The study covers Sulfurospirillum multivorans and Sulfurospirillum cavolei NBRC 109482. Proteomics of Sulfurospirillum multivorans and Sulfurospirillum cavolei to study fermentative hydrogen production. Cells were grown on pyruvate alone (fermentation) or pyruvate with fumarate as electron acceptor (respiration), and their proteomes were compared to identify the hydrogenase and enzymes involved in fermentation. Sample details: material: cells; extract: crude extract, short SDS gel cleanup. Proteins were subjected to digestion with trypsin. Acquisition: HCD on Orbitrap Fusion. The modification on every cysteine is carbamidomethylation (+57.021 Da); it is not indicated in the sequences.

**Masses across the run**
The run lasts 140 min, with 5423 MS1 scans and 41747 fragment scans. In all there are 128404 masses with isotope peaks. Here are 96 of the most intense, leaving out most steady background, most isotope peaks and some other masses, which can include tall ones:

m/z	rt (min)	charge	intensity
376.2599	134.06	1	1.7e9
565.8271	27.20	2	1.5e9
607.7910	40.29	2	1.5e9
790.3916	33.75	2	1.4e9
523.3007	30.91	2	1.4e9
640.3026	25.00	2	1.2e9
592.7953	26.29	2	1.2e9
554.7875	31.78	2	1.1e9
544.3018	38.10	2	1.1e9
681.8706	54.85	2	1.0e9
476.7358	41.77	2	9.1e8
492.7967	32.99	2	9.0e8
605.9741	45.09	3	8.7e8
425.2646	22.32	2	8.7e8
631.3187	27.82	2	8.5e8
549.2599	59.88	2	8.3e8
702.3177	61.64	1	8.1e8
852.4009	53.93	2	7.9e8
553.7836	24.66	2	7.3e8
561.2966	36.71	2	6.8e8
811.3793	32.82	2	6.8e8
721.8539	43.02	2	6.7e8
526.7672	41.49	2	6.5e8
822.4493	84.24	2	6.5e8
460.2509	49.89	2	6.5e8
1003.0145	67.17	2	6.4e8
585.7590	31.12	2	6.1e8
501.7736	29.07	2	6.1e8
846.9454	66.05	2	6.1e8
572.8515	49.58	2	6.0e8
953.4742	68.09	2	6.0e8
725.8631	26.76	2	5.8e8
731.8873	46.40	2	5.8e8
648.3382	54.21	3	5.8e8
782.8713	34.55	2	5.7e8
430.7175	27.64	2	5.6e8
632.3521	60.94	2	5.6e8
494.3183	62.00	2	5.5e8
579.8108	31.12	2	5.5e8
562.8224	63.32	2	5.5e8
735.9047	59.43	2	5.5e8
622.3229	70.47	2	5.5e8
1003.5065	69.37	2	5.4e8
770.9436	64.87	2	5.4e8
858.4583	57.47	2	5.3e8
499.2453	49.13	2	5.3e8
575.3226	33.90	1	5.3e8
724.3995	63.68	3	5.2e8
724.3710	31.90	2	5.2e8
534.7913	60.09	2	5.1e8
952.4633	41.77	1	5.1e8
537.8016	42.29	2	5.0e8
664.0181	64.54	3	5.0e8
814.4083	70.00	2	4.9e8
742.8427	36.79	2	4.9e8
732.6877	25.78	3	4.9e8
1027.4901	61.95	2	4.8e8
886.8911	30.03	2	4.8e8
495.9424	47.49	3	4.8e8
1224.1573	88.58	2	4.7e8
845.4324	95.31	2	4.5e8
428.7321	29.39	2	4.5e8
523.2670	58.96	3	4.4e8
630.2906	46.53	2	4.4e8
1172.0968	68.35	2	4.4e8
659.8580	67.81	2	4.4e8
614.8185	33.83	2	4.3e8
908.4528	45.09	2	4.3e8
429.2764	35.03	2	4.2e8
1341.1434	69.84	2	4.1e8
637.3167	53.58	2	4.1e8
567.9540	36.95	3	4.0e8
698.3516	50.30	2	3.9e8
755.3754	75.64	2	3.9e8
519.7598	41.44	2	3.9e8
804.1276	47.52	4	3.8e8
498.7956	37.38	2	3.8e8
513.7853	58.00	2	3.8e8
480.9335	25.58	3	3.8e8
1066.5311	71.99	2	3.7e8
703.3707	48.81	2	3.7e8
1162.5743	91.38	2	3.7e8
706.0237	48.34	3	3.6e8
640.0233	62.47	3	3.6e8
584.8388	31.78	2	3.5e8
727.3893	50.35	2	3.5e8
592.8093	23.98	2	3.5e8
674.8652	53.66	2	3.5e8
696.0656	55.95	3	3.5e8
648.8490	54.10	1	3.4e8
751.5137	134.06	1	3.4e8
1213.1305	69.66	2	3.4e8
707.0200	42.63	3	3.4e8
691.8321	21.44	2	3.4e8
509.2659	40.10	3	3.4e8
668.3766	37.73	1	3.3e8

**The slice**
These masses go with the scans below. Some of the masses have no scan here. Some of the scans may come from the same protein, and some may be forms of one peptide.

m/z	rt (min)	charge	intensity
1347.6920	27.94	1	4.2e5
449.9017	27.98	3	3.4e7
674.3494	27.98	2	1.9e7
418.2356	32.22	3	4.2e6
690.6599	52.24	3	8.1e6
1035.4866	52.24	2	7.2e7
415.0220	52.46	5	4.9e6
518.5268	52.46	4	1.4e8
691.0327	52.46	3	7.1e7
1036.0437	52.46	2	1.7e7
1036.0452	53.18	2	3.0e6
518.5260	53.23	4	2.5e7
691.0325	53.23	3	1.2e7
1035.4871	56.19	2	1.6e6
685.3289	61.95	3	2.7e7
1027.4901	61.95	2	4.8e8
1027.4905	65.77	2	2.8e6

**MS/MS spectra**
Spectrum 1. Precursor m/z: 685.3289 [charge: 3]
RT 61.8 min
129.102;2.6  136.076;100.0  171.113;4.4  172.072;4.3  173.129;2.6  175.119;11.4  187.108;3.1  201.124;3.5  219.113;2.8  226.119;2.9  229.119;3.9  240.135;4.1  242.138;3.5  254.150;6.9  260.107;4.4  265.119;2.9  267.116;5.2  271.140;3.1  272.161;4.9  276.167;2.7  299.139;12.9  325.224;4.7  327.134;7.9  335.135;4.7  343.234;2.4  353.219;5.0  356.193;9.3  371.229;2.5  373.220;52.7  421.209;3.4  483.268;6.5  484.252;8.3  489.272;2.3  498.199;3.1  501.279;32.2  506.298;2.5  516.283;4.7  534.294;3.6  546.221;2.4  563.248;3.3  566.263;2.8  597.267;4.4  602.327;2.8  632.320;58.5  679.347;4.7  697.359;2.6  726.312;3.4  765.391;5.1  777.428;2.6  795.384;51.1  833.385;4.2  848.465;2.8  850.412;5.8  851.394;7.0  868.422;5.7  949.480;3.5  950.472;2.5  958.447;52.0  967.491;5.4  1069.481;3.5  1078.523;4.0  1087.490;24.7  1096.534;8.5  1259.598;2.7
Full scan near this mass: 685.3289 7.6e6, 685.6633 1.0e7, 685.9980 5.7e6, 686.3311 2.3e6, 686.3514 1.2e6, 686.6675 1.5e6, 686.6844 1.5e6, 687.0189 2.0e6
Possible sequences:
1) IGTVYYGNVEYYMQPTR, 99%
Fragment ions: 175.119 y1; 276.167 y2; 373.220 y3; 501.279 y4; 632.320 y5; 795.384 y6; 958.447 y7; 1087.490 y8; 171.113 b2; 272.161 b3; 371.229 b4; 534.294 b5; 697.359 b6; 868.422 b8; 967.491 b9; 1096.534 b10; 1259.598 b11; 356.193 y3-NH3; 483.268 y4-H2O; 484.252 y4-NH3; 242.138 y4-H2O++; 1069.481 y8-H2O; 254.150 b3-H2O; 353.219 b4-H2O; 516.283 b5-H2O; 679.347 b6-H2O; 850.412 b8-H2O; 851.394 b8-NH3; 949.480 b9-H2O; 950.472 b9-NH3; 1078.523 b10-H2O; 343.234 a4; 506.298 a5; 172.072 internal GN; 173.129 internal TV-CO; 201.124 internal TV; 226.119 internal QP; 229.119 internal VE; 260.107 internal MQ; 271.140 internal GNV; 299.139 internal YY-CO; 327.134 internal YY; 335.135 internal YGN; 421.209 internal GTVY; 498.199 internal YYGN; 136.076 imm(Y)

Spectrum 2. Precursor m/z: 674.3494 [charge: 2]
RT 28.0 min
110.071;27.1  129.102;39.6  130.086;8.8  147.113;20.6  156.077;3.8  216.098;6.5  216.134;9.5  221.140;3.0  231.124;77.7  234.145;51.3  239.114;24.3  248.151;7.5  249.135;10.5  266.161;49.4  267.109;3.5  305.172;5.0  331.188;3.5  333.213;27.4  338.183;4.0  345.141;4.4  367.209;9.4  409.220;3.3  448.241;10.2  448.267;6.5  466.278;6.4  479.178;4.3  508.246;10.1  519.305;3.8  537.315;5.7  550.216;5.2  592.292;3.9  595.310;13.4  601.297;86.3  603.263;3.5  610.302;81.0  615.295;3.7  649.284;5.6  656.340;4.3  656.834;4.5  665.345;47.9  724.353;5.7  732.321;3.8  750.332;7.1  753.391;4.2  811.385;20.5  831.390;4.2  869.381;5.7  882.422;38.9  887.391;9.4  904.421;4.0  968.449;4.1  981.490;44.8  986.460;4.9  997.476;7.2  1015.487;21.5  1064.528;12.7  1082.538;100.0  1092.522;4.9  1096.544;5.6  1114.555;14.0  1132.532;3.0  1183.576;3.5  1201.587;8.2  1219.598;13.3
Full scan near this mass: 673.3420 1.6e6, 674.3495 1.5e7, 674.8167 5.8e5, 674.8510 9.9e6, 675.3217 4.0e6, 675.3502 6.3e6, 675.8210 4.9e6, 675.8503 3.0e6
Possible sequences:
1) KHTVASEFDVSK, 99%
Fragment ions: 147.113 y1; 234.145 y2; 333.213 y3; 448.241 y4; 595.310 y5; 724.353 y6; 811.385 y7; 882.422 y8; 981.490 y9; 1082.538 y10; 1219.598 y11; 610.302 y11++; 266.161 b2; 367.209 b3; 466.278 b4; 537.315 b5; 753.391 b7; 1015.487 b9; 508.246 b9++; 1114.555 b10; 1201.587 b11; 601.297 b11++; 129.102 y1-H2O; 130.086 y1-NH3; 216.134 y2-H2O; 1064.528 y10-H2O; 248.151 b2-H2O; 249.135 b2-NH3; 448.267 b4-H2O; 519.305 b5-H2O; 997.476 b9-H2O; 1096.544 b10-H2O; 1183.576 b11-H2O; 592.292 b11-H2O++; 665.345 parent-H2O++; 239.114 internal HT; 338.183 internal HTV; 409.220 internal HTVA; 479.178 internal SEFD; 110.071 imm(H)

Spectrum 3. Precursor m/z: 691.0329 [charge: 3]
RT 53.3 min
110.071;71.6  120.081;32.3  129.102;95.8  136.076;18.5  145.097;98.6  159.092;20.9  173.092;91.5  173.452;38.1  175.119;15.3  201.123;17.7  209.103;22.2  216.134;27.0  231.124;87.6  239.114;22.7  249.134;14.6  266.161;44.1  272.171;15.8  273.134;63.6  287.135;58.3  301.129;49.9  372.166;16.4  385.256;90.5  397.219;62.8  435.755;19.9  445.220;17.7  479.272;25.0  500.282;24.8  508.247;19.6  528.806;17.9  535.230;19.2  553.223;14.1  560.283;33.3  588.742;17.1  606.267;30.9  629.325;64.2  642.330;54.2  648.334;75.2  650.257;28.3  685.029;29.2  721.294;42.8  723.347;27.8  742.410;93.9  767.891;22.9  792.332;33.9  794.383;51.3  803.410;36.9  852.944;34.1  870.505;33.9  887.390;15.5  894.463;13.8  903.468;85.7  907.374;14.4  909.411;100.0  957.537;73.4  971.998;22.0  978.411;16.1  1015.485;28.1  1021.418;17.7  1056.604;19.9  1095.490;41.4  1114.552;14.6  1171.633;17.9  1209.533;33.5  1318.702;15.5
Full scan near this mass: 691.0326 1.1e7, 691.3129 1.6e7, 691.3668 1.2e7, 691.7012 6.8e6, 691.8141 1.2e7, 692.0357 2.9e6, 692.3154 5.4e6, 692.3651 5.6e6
Against scan 2, this peptide measures about 723.39 Da heavier. Recurring here: that scan's b2, b9, b9++ and b10. Shifted by that mass: that scan's y1 to 870.505 (y7 here), y2 to 957.537 (y8 here), y3 to 1056.604 (y9 here), y4 to 1171.633 (y10 here), y5 to 1318.702 (y11 here).
Possible sequences:
1) KHTVASEFDVSKLEDLPR, 99%
Fragment ions: 175.119 y1; 272.171 y2; 385.256 y3; 500.282 y4; 629.325 y5; 742.410 y6; 870.505 y7; 435.755 y7++; 957.537 y8; 479.272 y8++; 1056.604 y9; 528.806 y9++; 1171.633 y10; 1318.702 y11; 767.891 y13++; 803.410 y14++; 852.944 y15++; 903.468 y16++; 971.998 y17++; 648.334 y17+++; 266.161 b2; 1015.485 b9; 508.247 b9++; 1114.552 b10; 894.463 y16-H2O++; 249.134 b2-NH3; 685.029 parent-H2O+++; 201.123 internal TV; 216.134 internal SK; 239.114 internal HT; 110.071 imm(H); 120.081 imm(F)

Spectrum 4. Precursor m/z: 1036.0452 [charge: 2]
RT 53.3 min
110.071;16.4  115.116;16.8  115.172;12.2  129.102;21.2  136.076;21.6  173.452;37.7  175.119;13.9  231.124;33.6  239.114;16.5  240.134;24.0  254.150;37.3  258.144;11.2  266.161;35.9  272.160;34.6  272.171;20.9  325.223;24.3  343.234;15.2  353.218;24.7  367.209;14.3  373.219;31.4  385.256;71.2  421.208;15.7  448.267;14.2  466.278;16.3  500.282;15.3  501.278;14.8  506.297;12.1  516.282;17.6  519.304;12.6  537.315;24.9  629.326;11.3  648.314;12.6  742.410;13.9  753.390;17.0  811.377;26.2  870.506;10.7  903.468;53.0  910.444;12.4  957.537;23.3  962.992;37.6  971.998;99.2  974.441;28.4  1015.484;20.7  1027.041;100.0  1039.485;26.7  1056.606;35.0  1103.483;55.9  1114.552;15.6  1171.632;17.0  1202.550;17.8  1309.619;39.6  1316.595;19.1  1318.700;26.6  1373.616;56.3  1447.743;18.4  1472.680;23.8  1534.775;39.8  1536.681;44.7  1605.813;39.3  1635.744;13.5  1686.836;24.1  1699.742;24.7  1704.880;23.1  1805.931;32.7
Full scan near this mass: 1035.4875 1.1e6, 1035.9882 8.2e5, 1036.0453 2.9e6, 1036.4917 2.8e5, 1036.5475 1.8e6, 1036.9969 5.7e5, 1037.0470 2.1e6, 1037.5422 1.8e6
The same neutral mass as scan 3, at another charge and at about the same time. Shared peaks include that scan's y6, y7, y8, y9, y10, y11, y16++ and y17++.
Possible sequences:
1) KHTVASEFDVSKLEDLPR, 99%
Fragment ions: 175.119 y1; 272.171 y2; 385.256 y3; 500.282 y4; 629.326 y5; 742.410 y6; 870.506 y7; 957.537 y8; 1056.606 y9; 1171.632 y10; 1318.700 y11; 1447.743 y12; 1534.775 y13; 1605.813 y14; 1704.880 y15; 1805.931 y16; 903.468 y16++; 971.998 y17++; 266.161 b2; 367.209 b3; 466.278 b4; 537.315 b5; 753.390 b7; 1015.484 b9; 1114.552 b10; 1686.836 b15; 962.992 y17-H2O++; 448.267 b4-H2O; 519.304 b5-H2O; 1027.041 parent-H2O++; 239.114 internal HT; 240.134 internal VAS-H2O; 258.144 internal VAS; 110.071 imm(H)
Further peaks fit a co-eluting peptide: IGTVYYGNVEYYM(+15.99)QPTR [z=2] - 272.160 b3; 373.219 y3; 501.278 y4; 648.314 y5; 811.377 y6; 974.441 y7; 1103.483 y8; 1202.550 y9; 1316.595 y10; 1373.616 y11; 1536.681 y12; 1699.742 y13

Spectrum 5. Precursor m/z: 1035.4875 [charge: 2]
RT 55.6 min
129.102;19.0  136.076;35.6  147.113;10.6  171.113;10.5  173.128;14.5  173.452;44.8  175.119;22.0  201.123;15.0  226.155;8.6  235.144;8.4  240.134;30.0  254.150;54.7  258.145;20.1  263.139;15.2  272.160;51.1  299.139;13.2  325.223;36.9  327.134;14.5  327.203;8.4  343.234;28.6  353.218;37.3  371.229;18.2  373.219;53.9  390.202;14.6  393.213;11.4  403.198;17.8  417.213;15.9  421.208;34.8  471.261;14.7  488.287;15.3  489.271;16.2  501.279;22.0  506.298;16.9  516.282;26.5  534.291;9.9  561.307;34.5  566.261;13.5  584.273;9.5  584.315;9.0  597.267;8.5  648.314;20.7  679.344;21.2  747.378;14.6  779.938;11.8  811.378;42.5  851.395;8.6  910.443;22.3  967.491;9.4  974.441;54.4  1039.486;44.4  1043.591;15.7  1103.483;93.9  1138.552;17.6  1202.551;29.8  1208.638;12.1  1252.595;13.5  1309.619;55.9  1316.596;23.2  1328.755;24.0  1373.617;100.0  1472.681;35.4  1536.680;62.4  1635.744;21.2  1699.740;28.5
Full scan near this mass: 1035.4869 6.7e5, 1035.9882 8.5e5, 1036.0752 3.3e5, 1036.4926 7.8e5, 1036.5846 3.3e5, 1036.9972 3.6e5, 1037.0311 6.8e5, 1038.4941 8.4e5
Relative to scan 1, this peptide measures about 16.00 Da heavier. The peaks in common include that scan's b2, b3, b4, b5, b9, y1, y3 and y4. Moved by the same mass: scan 1's y5 to 648.314, y6 to 811.378, y7 to 974.441, y8 to 1103.483.
Possible sequences:
1) IGTVYYGNVEYYM(+15.99)QPTR, 99%
Fragment ions: 175.119 y1; 373.219 y3; 501.279 y4; 648.314 y5; 811.378 y6; 974.441 y7; 1103.483 y8; 1202.551 y9; 1316.596 y10; 1373.617 y11; 1536.680 y12; 1699.740 y13; 171.113 b2; 272.160 b3; 371.229 b4; 534.291 b5; 967.491 b9; 584.315 y5-CH4SO; 747.378 y6-CH4SO; 910.443 y7-CH4SO; 1039.486 y8-CH4SO; 1138.552 y9-CH4SO; 1252.595 y10-CH4SO; 1309.619 y11-CH4SO; 1472.681 y12-CH4SO; 1635.744 y13-CH4SO; 254.150 b3-H2O; 353.218 b4-H2O; 516.282 b5-H2O; 679.344 b6-H2O; 851.395 b8-NH3; 343.234 a4; 506.298 a5; 173.128 internal TV-CO; 201.123 internal TV; 235.144 internal VY-CO; 240.134 internal GTV-H2O; 258.145 internal GTV; 263.139 internal VY; 299.139 internal YY-CO; 327.134 internal YY; 421.208 internal GTVY; 136.076 imm(Y)

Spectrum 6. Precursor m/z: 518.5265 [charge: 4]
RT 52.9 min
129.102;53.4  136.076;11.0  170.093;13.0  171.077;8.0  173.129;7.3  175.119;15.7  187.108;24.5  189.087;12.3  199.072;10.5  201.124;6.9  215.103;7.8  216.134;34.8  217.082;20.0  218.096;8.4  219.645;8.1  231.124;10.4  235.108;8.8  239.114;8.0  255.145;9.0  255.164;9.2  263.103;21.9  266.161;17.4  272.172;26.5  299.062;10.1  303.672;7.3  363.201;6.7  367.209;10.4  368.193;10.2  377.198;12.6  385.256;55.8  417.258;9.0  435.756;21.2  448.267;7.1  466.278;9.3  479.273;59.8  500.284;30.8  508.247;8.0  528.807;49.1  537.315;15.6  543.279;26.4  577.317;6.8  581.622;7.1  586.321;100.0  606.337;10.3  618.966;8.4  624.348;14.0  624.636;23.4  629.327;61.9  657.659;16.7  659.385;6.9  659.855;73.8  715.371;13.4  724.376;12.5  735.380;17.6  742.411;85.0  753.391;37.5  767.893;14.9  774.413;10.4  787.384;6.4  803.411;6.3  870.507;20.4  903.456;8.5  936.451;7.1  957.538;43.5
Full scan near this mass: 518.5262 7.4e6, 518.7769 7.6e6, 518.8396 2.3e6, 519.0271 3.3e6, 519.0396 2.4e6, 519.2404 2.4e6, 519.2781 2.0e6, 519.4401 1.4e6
The same neutral mass as scan 3, at another charge and at about the same time. Shared peaks include that scan's y6, y7, y7++, y8, y8++, y9++, y13++ and y14++.
Possible sequences:
1) KHTVASEFDVSKLEDLPR, 99%
Fragment ions: 175.119 y1; 272.172 y2; 385.256 y3; 500.284 y4; 629.327 y5; 742.411 y6; 870.507 y7; 435.756 y7++; 957.538 y8; 479.273 y8++; 528.807 y9++; 586.321 y10++; 659.855 y11++; 724.376 y12++; 767.893 y13++; 803.411 y14++; 266.161 b2; 367.209 b3; 466.278 b4; 537.315 b5; 624.348 b6; 753.391 b7; 377.198 b7++; 508.247 b9++; 255.145 y2-NH3; 577.317 y10-H2O++; 715.371 y12-H2O++; 448.267 b4-H2O; 606.337 b6-H2O; 303.672 b6-H2O++; 735.380 b7-H2O; 368.193 b7-H2O++; 173.129 internal TV-CO; 187.108 internal VS; 189.087 internal SE-CO; 199.072 internal SE-H2O; 201.124 internal TV; 215.103 internal DV; 216.134 internal SK; 217.082 internal SE; 235.108 internal FD-CO; 239.114 internal HT; 263.103 internal FD

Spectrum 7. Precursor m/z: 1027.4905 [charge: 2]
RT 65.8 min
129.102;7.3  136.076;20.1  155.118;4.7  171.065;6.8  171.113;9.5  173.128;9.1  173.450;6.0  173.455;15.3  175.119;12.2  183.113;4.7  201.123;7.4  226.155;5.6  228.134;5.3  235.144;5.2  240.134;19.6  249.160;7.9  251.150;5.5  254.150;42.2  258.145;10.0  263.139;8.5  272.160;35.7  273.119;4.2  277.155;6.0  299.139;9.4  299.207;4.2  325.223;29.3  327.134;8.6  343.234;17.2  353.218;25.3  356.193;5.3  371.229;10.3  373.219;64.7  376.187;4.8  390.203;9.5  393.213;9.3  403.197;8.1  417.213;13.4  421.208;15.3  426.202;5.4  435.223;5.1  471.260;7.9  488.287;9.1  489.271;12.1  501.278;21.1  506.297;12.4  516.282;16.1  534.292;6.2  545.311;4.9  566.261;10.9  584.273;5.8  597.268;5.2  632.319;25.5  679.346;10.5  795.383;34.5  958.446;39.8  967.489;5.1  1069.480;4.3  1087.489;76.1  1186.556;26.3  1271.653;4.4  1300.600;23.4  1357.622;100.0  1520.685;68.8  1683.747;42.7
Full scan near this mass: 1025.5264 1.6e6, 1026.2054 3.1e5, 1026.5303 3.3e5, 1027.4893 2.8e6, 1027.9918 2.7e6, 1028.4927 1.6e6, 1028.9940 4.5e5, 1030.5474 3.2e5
Same neutral mass as scan 1, at another charge, but 4 min later. Shared peaks include that scan's b9, y1, y3, y4, y5, y6, y7 and y8.
Possible sequences:
1) IGTVYYGNVEYYMQPTR, 99%
Fragment ions: 175.119 y1; 373.219 y3; 501.278 y4; 632.319 y5; 795.383 y6; 958.446 y7; 1087.489 y8; 1186.556 y9; 1300.600 y10; 1357.622 y11; 1520.685 y12; 1683.747 y13; 171.113 b2; 272.160 b3; 371.229 b4; 534.292 b5; 967.489 b9; 356.193 y3-NH3; 1069.480 y8-H2O; 254.150 b3-H2O; 353.218 b4-H2O; 516.282 b5-H2O; 679.346 b6-H2O; 343.234 a4; 506.297 a5; 173.128 internal TV-CO; 183.113 internal TV-H2O; 201.123 internal TV; 235.144 internal VY-CO; 240.134 internal GTV-H2O; 258.145 internal GTV; 263.139 internal VY; 299.139 internal YY-CO; 327.134 internal YY; 421.208 internal GTVY; 426.202 internal VYY; 136.076 imm(Y)

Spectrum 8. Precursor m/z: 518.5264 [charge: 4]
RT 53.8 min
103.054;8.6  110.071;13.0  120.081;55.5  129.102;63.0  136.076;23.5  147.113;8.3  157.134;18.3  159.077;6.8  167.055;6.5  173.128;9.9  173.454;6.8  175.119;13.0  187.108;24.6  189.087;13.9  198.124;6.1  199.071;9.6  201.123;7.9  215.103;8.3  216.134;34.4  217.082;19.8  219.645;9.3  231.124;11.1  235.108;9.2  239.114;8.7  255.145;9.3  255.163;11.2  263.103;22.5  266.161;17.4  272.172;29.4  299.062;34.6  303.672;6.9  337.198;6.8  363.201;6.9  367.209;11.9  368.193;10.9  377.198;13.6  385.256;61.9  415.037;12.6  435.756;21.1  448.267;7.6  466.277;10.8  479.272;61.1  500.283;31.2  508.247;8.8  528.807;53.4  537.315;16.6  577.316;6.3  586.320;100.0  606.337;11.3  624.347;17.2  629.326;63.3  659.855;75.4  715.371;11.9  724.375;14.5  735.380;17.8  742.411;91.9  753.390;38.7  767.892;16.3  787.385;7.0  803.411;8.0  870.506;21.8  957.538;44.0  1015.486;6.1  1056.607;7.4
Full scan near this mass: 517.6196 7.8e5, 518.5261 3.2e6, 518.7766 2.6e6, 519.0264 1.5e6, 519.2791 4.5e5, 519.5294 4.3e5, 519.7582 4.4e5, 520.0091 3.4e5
Same neutral mass as scan 3, at another charge and at about the same time. Recurring here: scan 3's y7, y7++, y8, y8++, y9, y9++, y13++ and y14++.
Possible sequences:
1) KHTVASEFDVSKLEDLPR, 99%
Fragment ions: 175.119 y1; 272.172 y2; 385.256 y3; 500.283 y4; 629.326 y5; 742.411 y6; 870.506 y7; 435.756 y7++; 957.538 y8; 479.272 y8++; 1056.607 y9; 528.807 y9++; 586.320 y10++; 659.855 y11++; 724.375 y12++; 767.892 y13++; 803.411 y14++; 266.161 b2; 367.209 b3; 466.277 b4; 537.315 b5; 624.347 b6; 753.390 b7; 377.198 b7++; 1015.486 b9; 508.247 b9++; 255.145 y2-NH3; 577.316 y10-H2O++; 715.371 y12-H2O++; 448.267 b4-H2O; 606.337 b6-H2O; 303.672 b6-H2O++; 735.380 b7-H2O; 368.193 b7-H2O++; 159.077 internal AS; 173.128 internal TV-CO; 187.108 internal VS; 189.087 internal SE-CO; 198.124 internal SK-H2O; 199.071 internal SE-H2O; 201.123 internal TV; 215.103 internal DV; 216.134 internal SK; 217.082 internal SE; 235.108 internal FD-CO; 239.114 internal HT; 263.103 internal FD; 110.071 imm(H); 120.081 imm(F)

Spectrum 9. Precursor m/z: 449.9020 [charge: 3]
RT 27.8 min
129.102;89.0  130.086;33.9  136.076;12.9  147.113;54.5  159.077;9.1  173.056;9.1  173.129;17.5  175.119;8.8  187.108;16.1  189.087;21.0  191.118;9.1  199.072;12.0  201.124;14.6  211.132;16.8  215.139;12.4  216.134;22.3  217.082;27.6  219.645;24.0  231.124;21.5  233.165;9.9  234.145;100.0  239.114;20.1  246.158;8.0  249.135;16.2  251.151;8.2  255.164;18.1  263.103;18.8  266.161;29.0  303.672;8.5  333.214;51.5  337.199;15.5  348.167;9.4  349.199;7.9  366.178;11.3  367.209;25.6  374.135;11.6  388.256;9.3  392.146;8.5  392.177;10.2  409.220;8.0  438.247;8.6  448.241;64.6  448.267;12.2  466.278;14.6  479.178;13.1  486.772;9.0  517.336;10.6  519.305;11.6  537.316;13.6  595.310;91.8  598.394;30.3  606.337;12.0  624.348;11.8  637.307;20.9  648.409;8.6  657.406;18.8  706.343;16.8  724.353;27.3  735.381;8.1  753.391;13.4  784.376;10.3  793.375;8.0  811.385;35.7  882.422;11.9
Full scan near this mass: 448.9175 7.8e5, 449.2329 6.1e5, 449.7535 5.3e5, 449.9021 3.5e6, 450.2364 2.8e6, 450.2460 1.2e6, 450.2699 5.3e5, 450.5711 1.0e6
Same neutral mass as scan 2, at another charge and at about the same time. Shared peaks include that scan's y1, y2, y3, y4, y5, y6, y7 and y8.
Possible sequences:
1) KHTVASEFDVSK, 99%
Fragment ions: 147.113 y1; 234.145 y2; 333.214 y3; 448.241 y4; 595.310 y5; 724.353 y6; 811.385 y7; 882.422 y8; 266.161 b2; 367.209 b3; 466.278 b4; 537.316 b5; 624.348 b6; 753.391 b7; 129.102 y1-H2O; 130.086 y1-NH3; 216.134 y2-H2O; 706.343 y6-H2O; 793.375 y7-H2O; 249.135 b2-NH3; 349.199 b3-H2O; 448.267 b4-H2O; 519.305 b5-H2O; 606.337 b6-H2O; 303.672 b6-H2O++; 735.381 b7-H2O; 159.077 internal AS; 173.129 internal TV-CO; 187.108 internal VS; 189.087 internal SE-CO; 199.072 internal SE-H2O; 201.124 internal TV; 217.082 internal SE; 239.114 internal HT; 263.103 internal FD; 374.135 internal EFD-H2O; 392.146 internal EFD; 409.220 internal HTVA; 479.178 internal SEFD

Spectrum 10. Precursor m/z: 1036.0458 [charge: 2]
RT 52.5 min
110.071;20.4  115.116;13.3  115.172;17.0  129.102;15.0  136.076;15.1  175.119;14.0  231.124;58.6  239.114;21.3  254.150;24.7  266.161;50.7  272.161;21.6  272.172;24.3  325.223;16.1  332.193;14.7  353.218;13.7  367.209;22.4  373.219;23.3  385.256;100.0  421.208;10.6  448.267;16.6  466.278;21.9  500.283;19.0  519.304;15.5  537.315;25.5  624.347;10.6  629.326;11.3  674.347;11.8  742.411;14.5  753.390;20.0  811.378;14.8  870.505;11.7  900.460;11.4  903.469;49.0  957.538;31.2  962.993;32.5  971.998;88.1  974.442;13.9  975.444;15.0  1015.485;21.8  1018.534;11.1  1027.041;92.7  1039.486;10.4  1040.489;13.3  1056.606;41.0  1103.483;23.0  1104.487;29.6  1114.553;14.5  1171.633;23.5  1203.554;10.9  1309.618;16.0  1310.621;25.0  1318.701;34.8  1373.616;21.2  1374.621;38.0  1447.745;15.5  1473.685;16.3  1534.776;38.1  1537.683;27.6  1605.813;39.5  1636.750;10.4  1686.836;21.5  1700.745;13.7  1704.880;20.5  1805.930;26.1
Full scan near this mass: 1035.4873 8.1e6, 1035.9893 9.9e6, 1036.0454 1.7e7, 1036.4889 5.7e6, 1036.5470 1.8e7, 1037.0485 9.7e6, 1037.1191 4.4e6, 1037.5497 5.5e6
Same neutral mass as scan 6, in a different charge state and at about the same time. Recurring here: that scan's y1, y2, y3, y4, y5, y6, y7 and y8.
Possible sequences:
1) KHTVASEFDVSKLEDLPR, 99%
Fragment ions: 175.119 y1; 272.172 y2; 385.256 y3; 500.283 y4; 629.326 y5; 742.411 y6; 870.505 y7; 957.538 y8; 1056.606 y9; 1171.633 y10; 1318.701 y11; 1447.745 y12; 1534.776 y13; 1605.813 y14; 1704.880 y15; 1805.930 y16; 903.469 y16++; 971.998 y17++; 266.161 b2; 367.209 b3; 466.278 b4; 537.315 b5; 624.347 b6; 753.390 b7; 900.460 b8; 1015.485 b9; 1114.553 b10; 1686.836 b15; 962.993 y17-H2O++; 448.267 b4-H2O; 519.304 b5-H2O; 1027.041 parent-H2O++; 239.114 internal HT; 110.071 imm(H)
Further peaks fit a co-eluting peptide: IGTVYYGNVEYYM(+15.99)QPTR [z=2] - 272.161 b3; 373.219 y3; 811.378 y6; 974.442 y7; 1103.483 y8; 1373.616 y11

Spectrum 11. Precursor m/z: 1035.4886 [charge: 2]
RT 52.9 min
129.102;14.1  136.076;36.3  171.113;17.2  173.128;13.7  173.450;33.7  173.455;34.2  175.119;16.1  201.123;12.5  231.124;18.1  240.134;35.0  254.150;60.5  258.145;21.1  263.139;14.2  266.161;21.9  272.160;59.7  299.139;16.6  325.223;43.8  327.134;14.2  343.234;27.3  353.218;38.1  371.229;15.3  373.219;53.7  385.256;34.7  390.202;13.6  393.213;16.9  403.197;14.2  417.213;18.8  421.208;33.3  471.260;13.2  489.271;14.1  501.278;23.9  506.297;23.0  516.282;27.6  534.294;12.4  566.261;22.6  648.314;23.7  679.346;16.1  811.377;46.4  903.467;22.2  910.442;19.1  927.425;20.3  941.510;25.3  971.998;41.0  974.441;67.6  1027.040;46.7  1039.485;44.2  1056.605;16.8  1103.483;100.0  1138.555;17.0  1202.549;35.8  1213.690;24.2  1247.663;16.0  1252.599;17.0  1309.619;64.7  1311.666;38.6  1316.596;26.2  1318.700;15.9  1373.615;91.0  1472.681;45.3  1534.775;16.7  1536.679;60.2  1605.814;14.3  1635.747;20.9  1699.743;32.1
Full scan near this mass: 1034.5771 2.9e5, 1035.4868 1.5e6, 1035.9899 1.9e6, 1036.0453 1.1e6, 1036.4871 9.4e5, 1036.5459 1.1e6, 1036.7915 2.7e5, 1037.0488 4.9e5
The same precursor as scan 5, but 3 min earlier. Shared peaks include scan 5's y6, y7, y8, y9, y10, y11, y12 and y13.
Possible sequences:
1) IGTVYYGNVEYYM(+15.99)QPTR, 99%
Fragment ions: 175.119 y1; 373.219 y3; 501.278 y4; 648.314 y5; 811.377 y6; 974.441 y7; 1103.483 y8; 1202.549 y9; 1316.596 y10; 1373.615 y11; 1536.679 y12; 1699.743 y13; 171.113 b2; 272.160 b3; 371.229 b4; 534.294 b5; 910.442 y7-CH4SO; 1039.485 y8-CH4SO; 1138.555 y9-CH4SO; 1252.599 y10-CH4SO; 1309.619 y11-CH4SO; 1472.681 y12-CH4SO; 1635.747 y13-CH4SO; 254.150 b3-H2O; 353.218 b4-H2O; 516.282 b5-H2O; 679.346 b6-H2O; 343.234 a4; 506.297 a5; 173.128 internal TV-CO; 201.123 internal TV; 240.134 internal GTV-H2O; 258.145 internal GTV; 263.139 internal VY; 299.139 internal YY-CO; 327.134 internal YY; 421.208 internal GTVY; 136.076 imm(Y)
Further peaks fit a co-eluting peptide: KHTVASEFDVSKLEDLPR [z=2] - 266.161 b2; 385.256 y3; 1056.605 y9; 1318.700 y11; 1534.775 y13; 1605.814 y14

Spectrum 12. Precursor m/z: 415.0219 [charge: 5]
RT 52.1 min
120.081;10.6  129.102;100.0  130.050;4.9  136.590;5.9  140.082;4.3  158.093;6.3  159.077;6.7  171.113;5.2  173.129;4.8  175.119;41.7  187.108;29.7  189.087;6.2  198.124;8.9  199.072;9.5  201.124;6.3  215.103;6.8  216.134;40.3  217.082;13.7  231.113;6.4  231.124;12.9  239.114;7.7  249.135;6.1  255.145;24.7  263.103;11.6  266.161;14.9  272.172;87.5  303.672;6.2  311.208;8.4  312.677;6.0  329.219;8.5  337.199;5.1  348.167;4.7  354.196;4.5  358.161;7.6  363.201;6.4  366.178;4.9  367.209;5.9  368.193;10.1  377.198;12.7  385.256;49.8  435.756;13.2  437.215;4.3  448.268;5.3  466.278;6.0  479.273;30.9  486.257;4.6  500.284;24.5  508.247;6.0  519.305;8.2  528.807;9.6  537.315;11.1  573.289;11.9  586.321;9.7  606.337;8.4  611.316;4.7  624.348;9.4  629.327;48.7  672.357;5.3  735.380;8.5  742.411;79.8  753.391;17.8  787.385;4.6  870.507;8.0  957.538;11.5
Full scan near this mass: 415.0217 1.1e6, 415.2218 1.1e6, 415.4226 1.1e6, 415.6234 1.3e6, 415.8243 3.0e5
Same neutral mass as scan 4, in a different charge state. The peaks in common include scan 4's y1, y2, y3, y4, y5, y6, y7 and y8.
Possible sequences:
1) KHTVASEFDVSKLEDLPR, 99%
Fragment ions: 175.119 y1; 272.172 y2; 136.590 y2++; 385.256 y3; 500.284 y4; 629.327 y5; 742.411 y6; 870.507 y7; 435.756 y7++; 957.538 y8; 479.273 y8++; 528.807 y9++; 586.321 y10++; 266.161 b2; 367.209 b3; 466.278 b4; 537.315 b5; 624.348 b6; 312.677 b6++; 753.391 b7; 377.198 b7++; 508.247 b9++; 158.093 y1-NH3; 255.145 y2-NH3; 611.316 y5-H2O; 249.135 b2-NH3; 448.268 b4-H2O; 519.305 b5-H2O; 606.337 b6-H2O; 303.672 b6-H2O++; 735.380 b7-H2O; 368.193 b7-H2O++; 159.077 internal AS; 171.113 internal VA; 173.129 internal TV-CO; 187.108 internal VS; 189.087 internal SE-CO; 198.124 internal SK-H2O; 199.072 internal SE-H2O; 201.124 internal TV; 215.103 internal DV; 216.134 internal SK; 217.082 internal SE; 239.114 internal HT; 263.103 internal FD; 311.208 internal SKL-H2O; 329.219 internal SKL; 358.161 internal LED; 486.257 internal KLED; 120.081 imm(F)

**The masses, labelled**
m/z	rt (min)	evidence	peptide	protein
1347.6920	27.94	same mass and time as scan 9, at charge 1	KHTVASEFDVSK	ansA
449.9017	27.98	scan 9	KHTVASEFDVSK	ansA
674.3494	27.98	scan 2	KHTVASEFDVSK	ansA
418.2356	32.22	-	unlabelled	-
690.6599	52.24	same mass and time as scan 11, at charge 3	IGTVYYGNVEYYM(+15.99)QPTR	ansA
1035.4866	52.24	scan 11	IGTVYYGNVEYYM(+15.99)QPTR	ansA
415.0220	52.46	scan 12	KHTVASEFDVSKLEDLPR	ansA
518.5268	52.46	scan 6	KHTVASEFDVSKLEDLPR	ansA
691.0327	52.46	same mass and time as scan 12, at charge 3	KHTVASEFDVSKLEDLPR	ansA
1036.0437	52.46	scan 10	KHTVASEFDVSKLEDLPR	ansA
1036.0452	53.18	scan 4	KHTVASEFDVSKLEDLPR	ansA
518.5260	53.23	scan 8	KHTVASEFDVSKLEDLPR	ansA
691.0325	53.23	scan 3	KHTVASEFDVSKLEDLPR	ansA
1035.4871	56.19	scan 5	IGTVYYGNVEYYM(+15.99)QPTR	ansA
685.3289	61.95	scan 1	IGTVYYGNVEYYMQPTR	ansA
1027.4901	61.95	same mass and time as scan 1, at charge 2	IGTVYYGNVEYYMQPTR	ansA
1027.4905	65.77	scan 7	IGTVYYGNVEYYMQPTR	ansA

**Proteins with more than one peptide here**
- Scans 1, 2, 3, 4, 5, 6, 7, 8, 9, 10, 11 and 12: 3 peptides of L-asparagine amidohydrolase (ansA, A0AA86AQI4). These scans cover residues 201-235 of its 348 residues.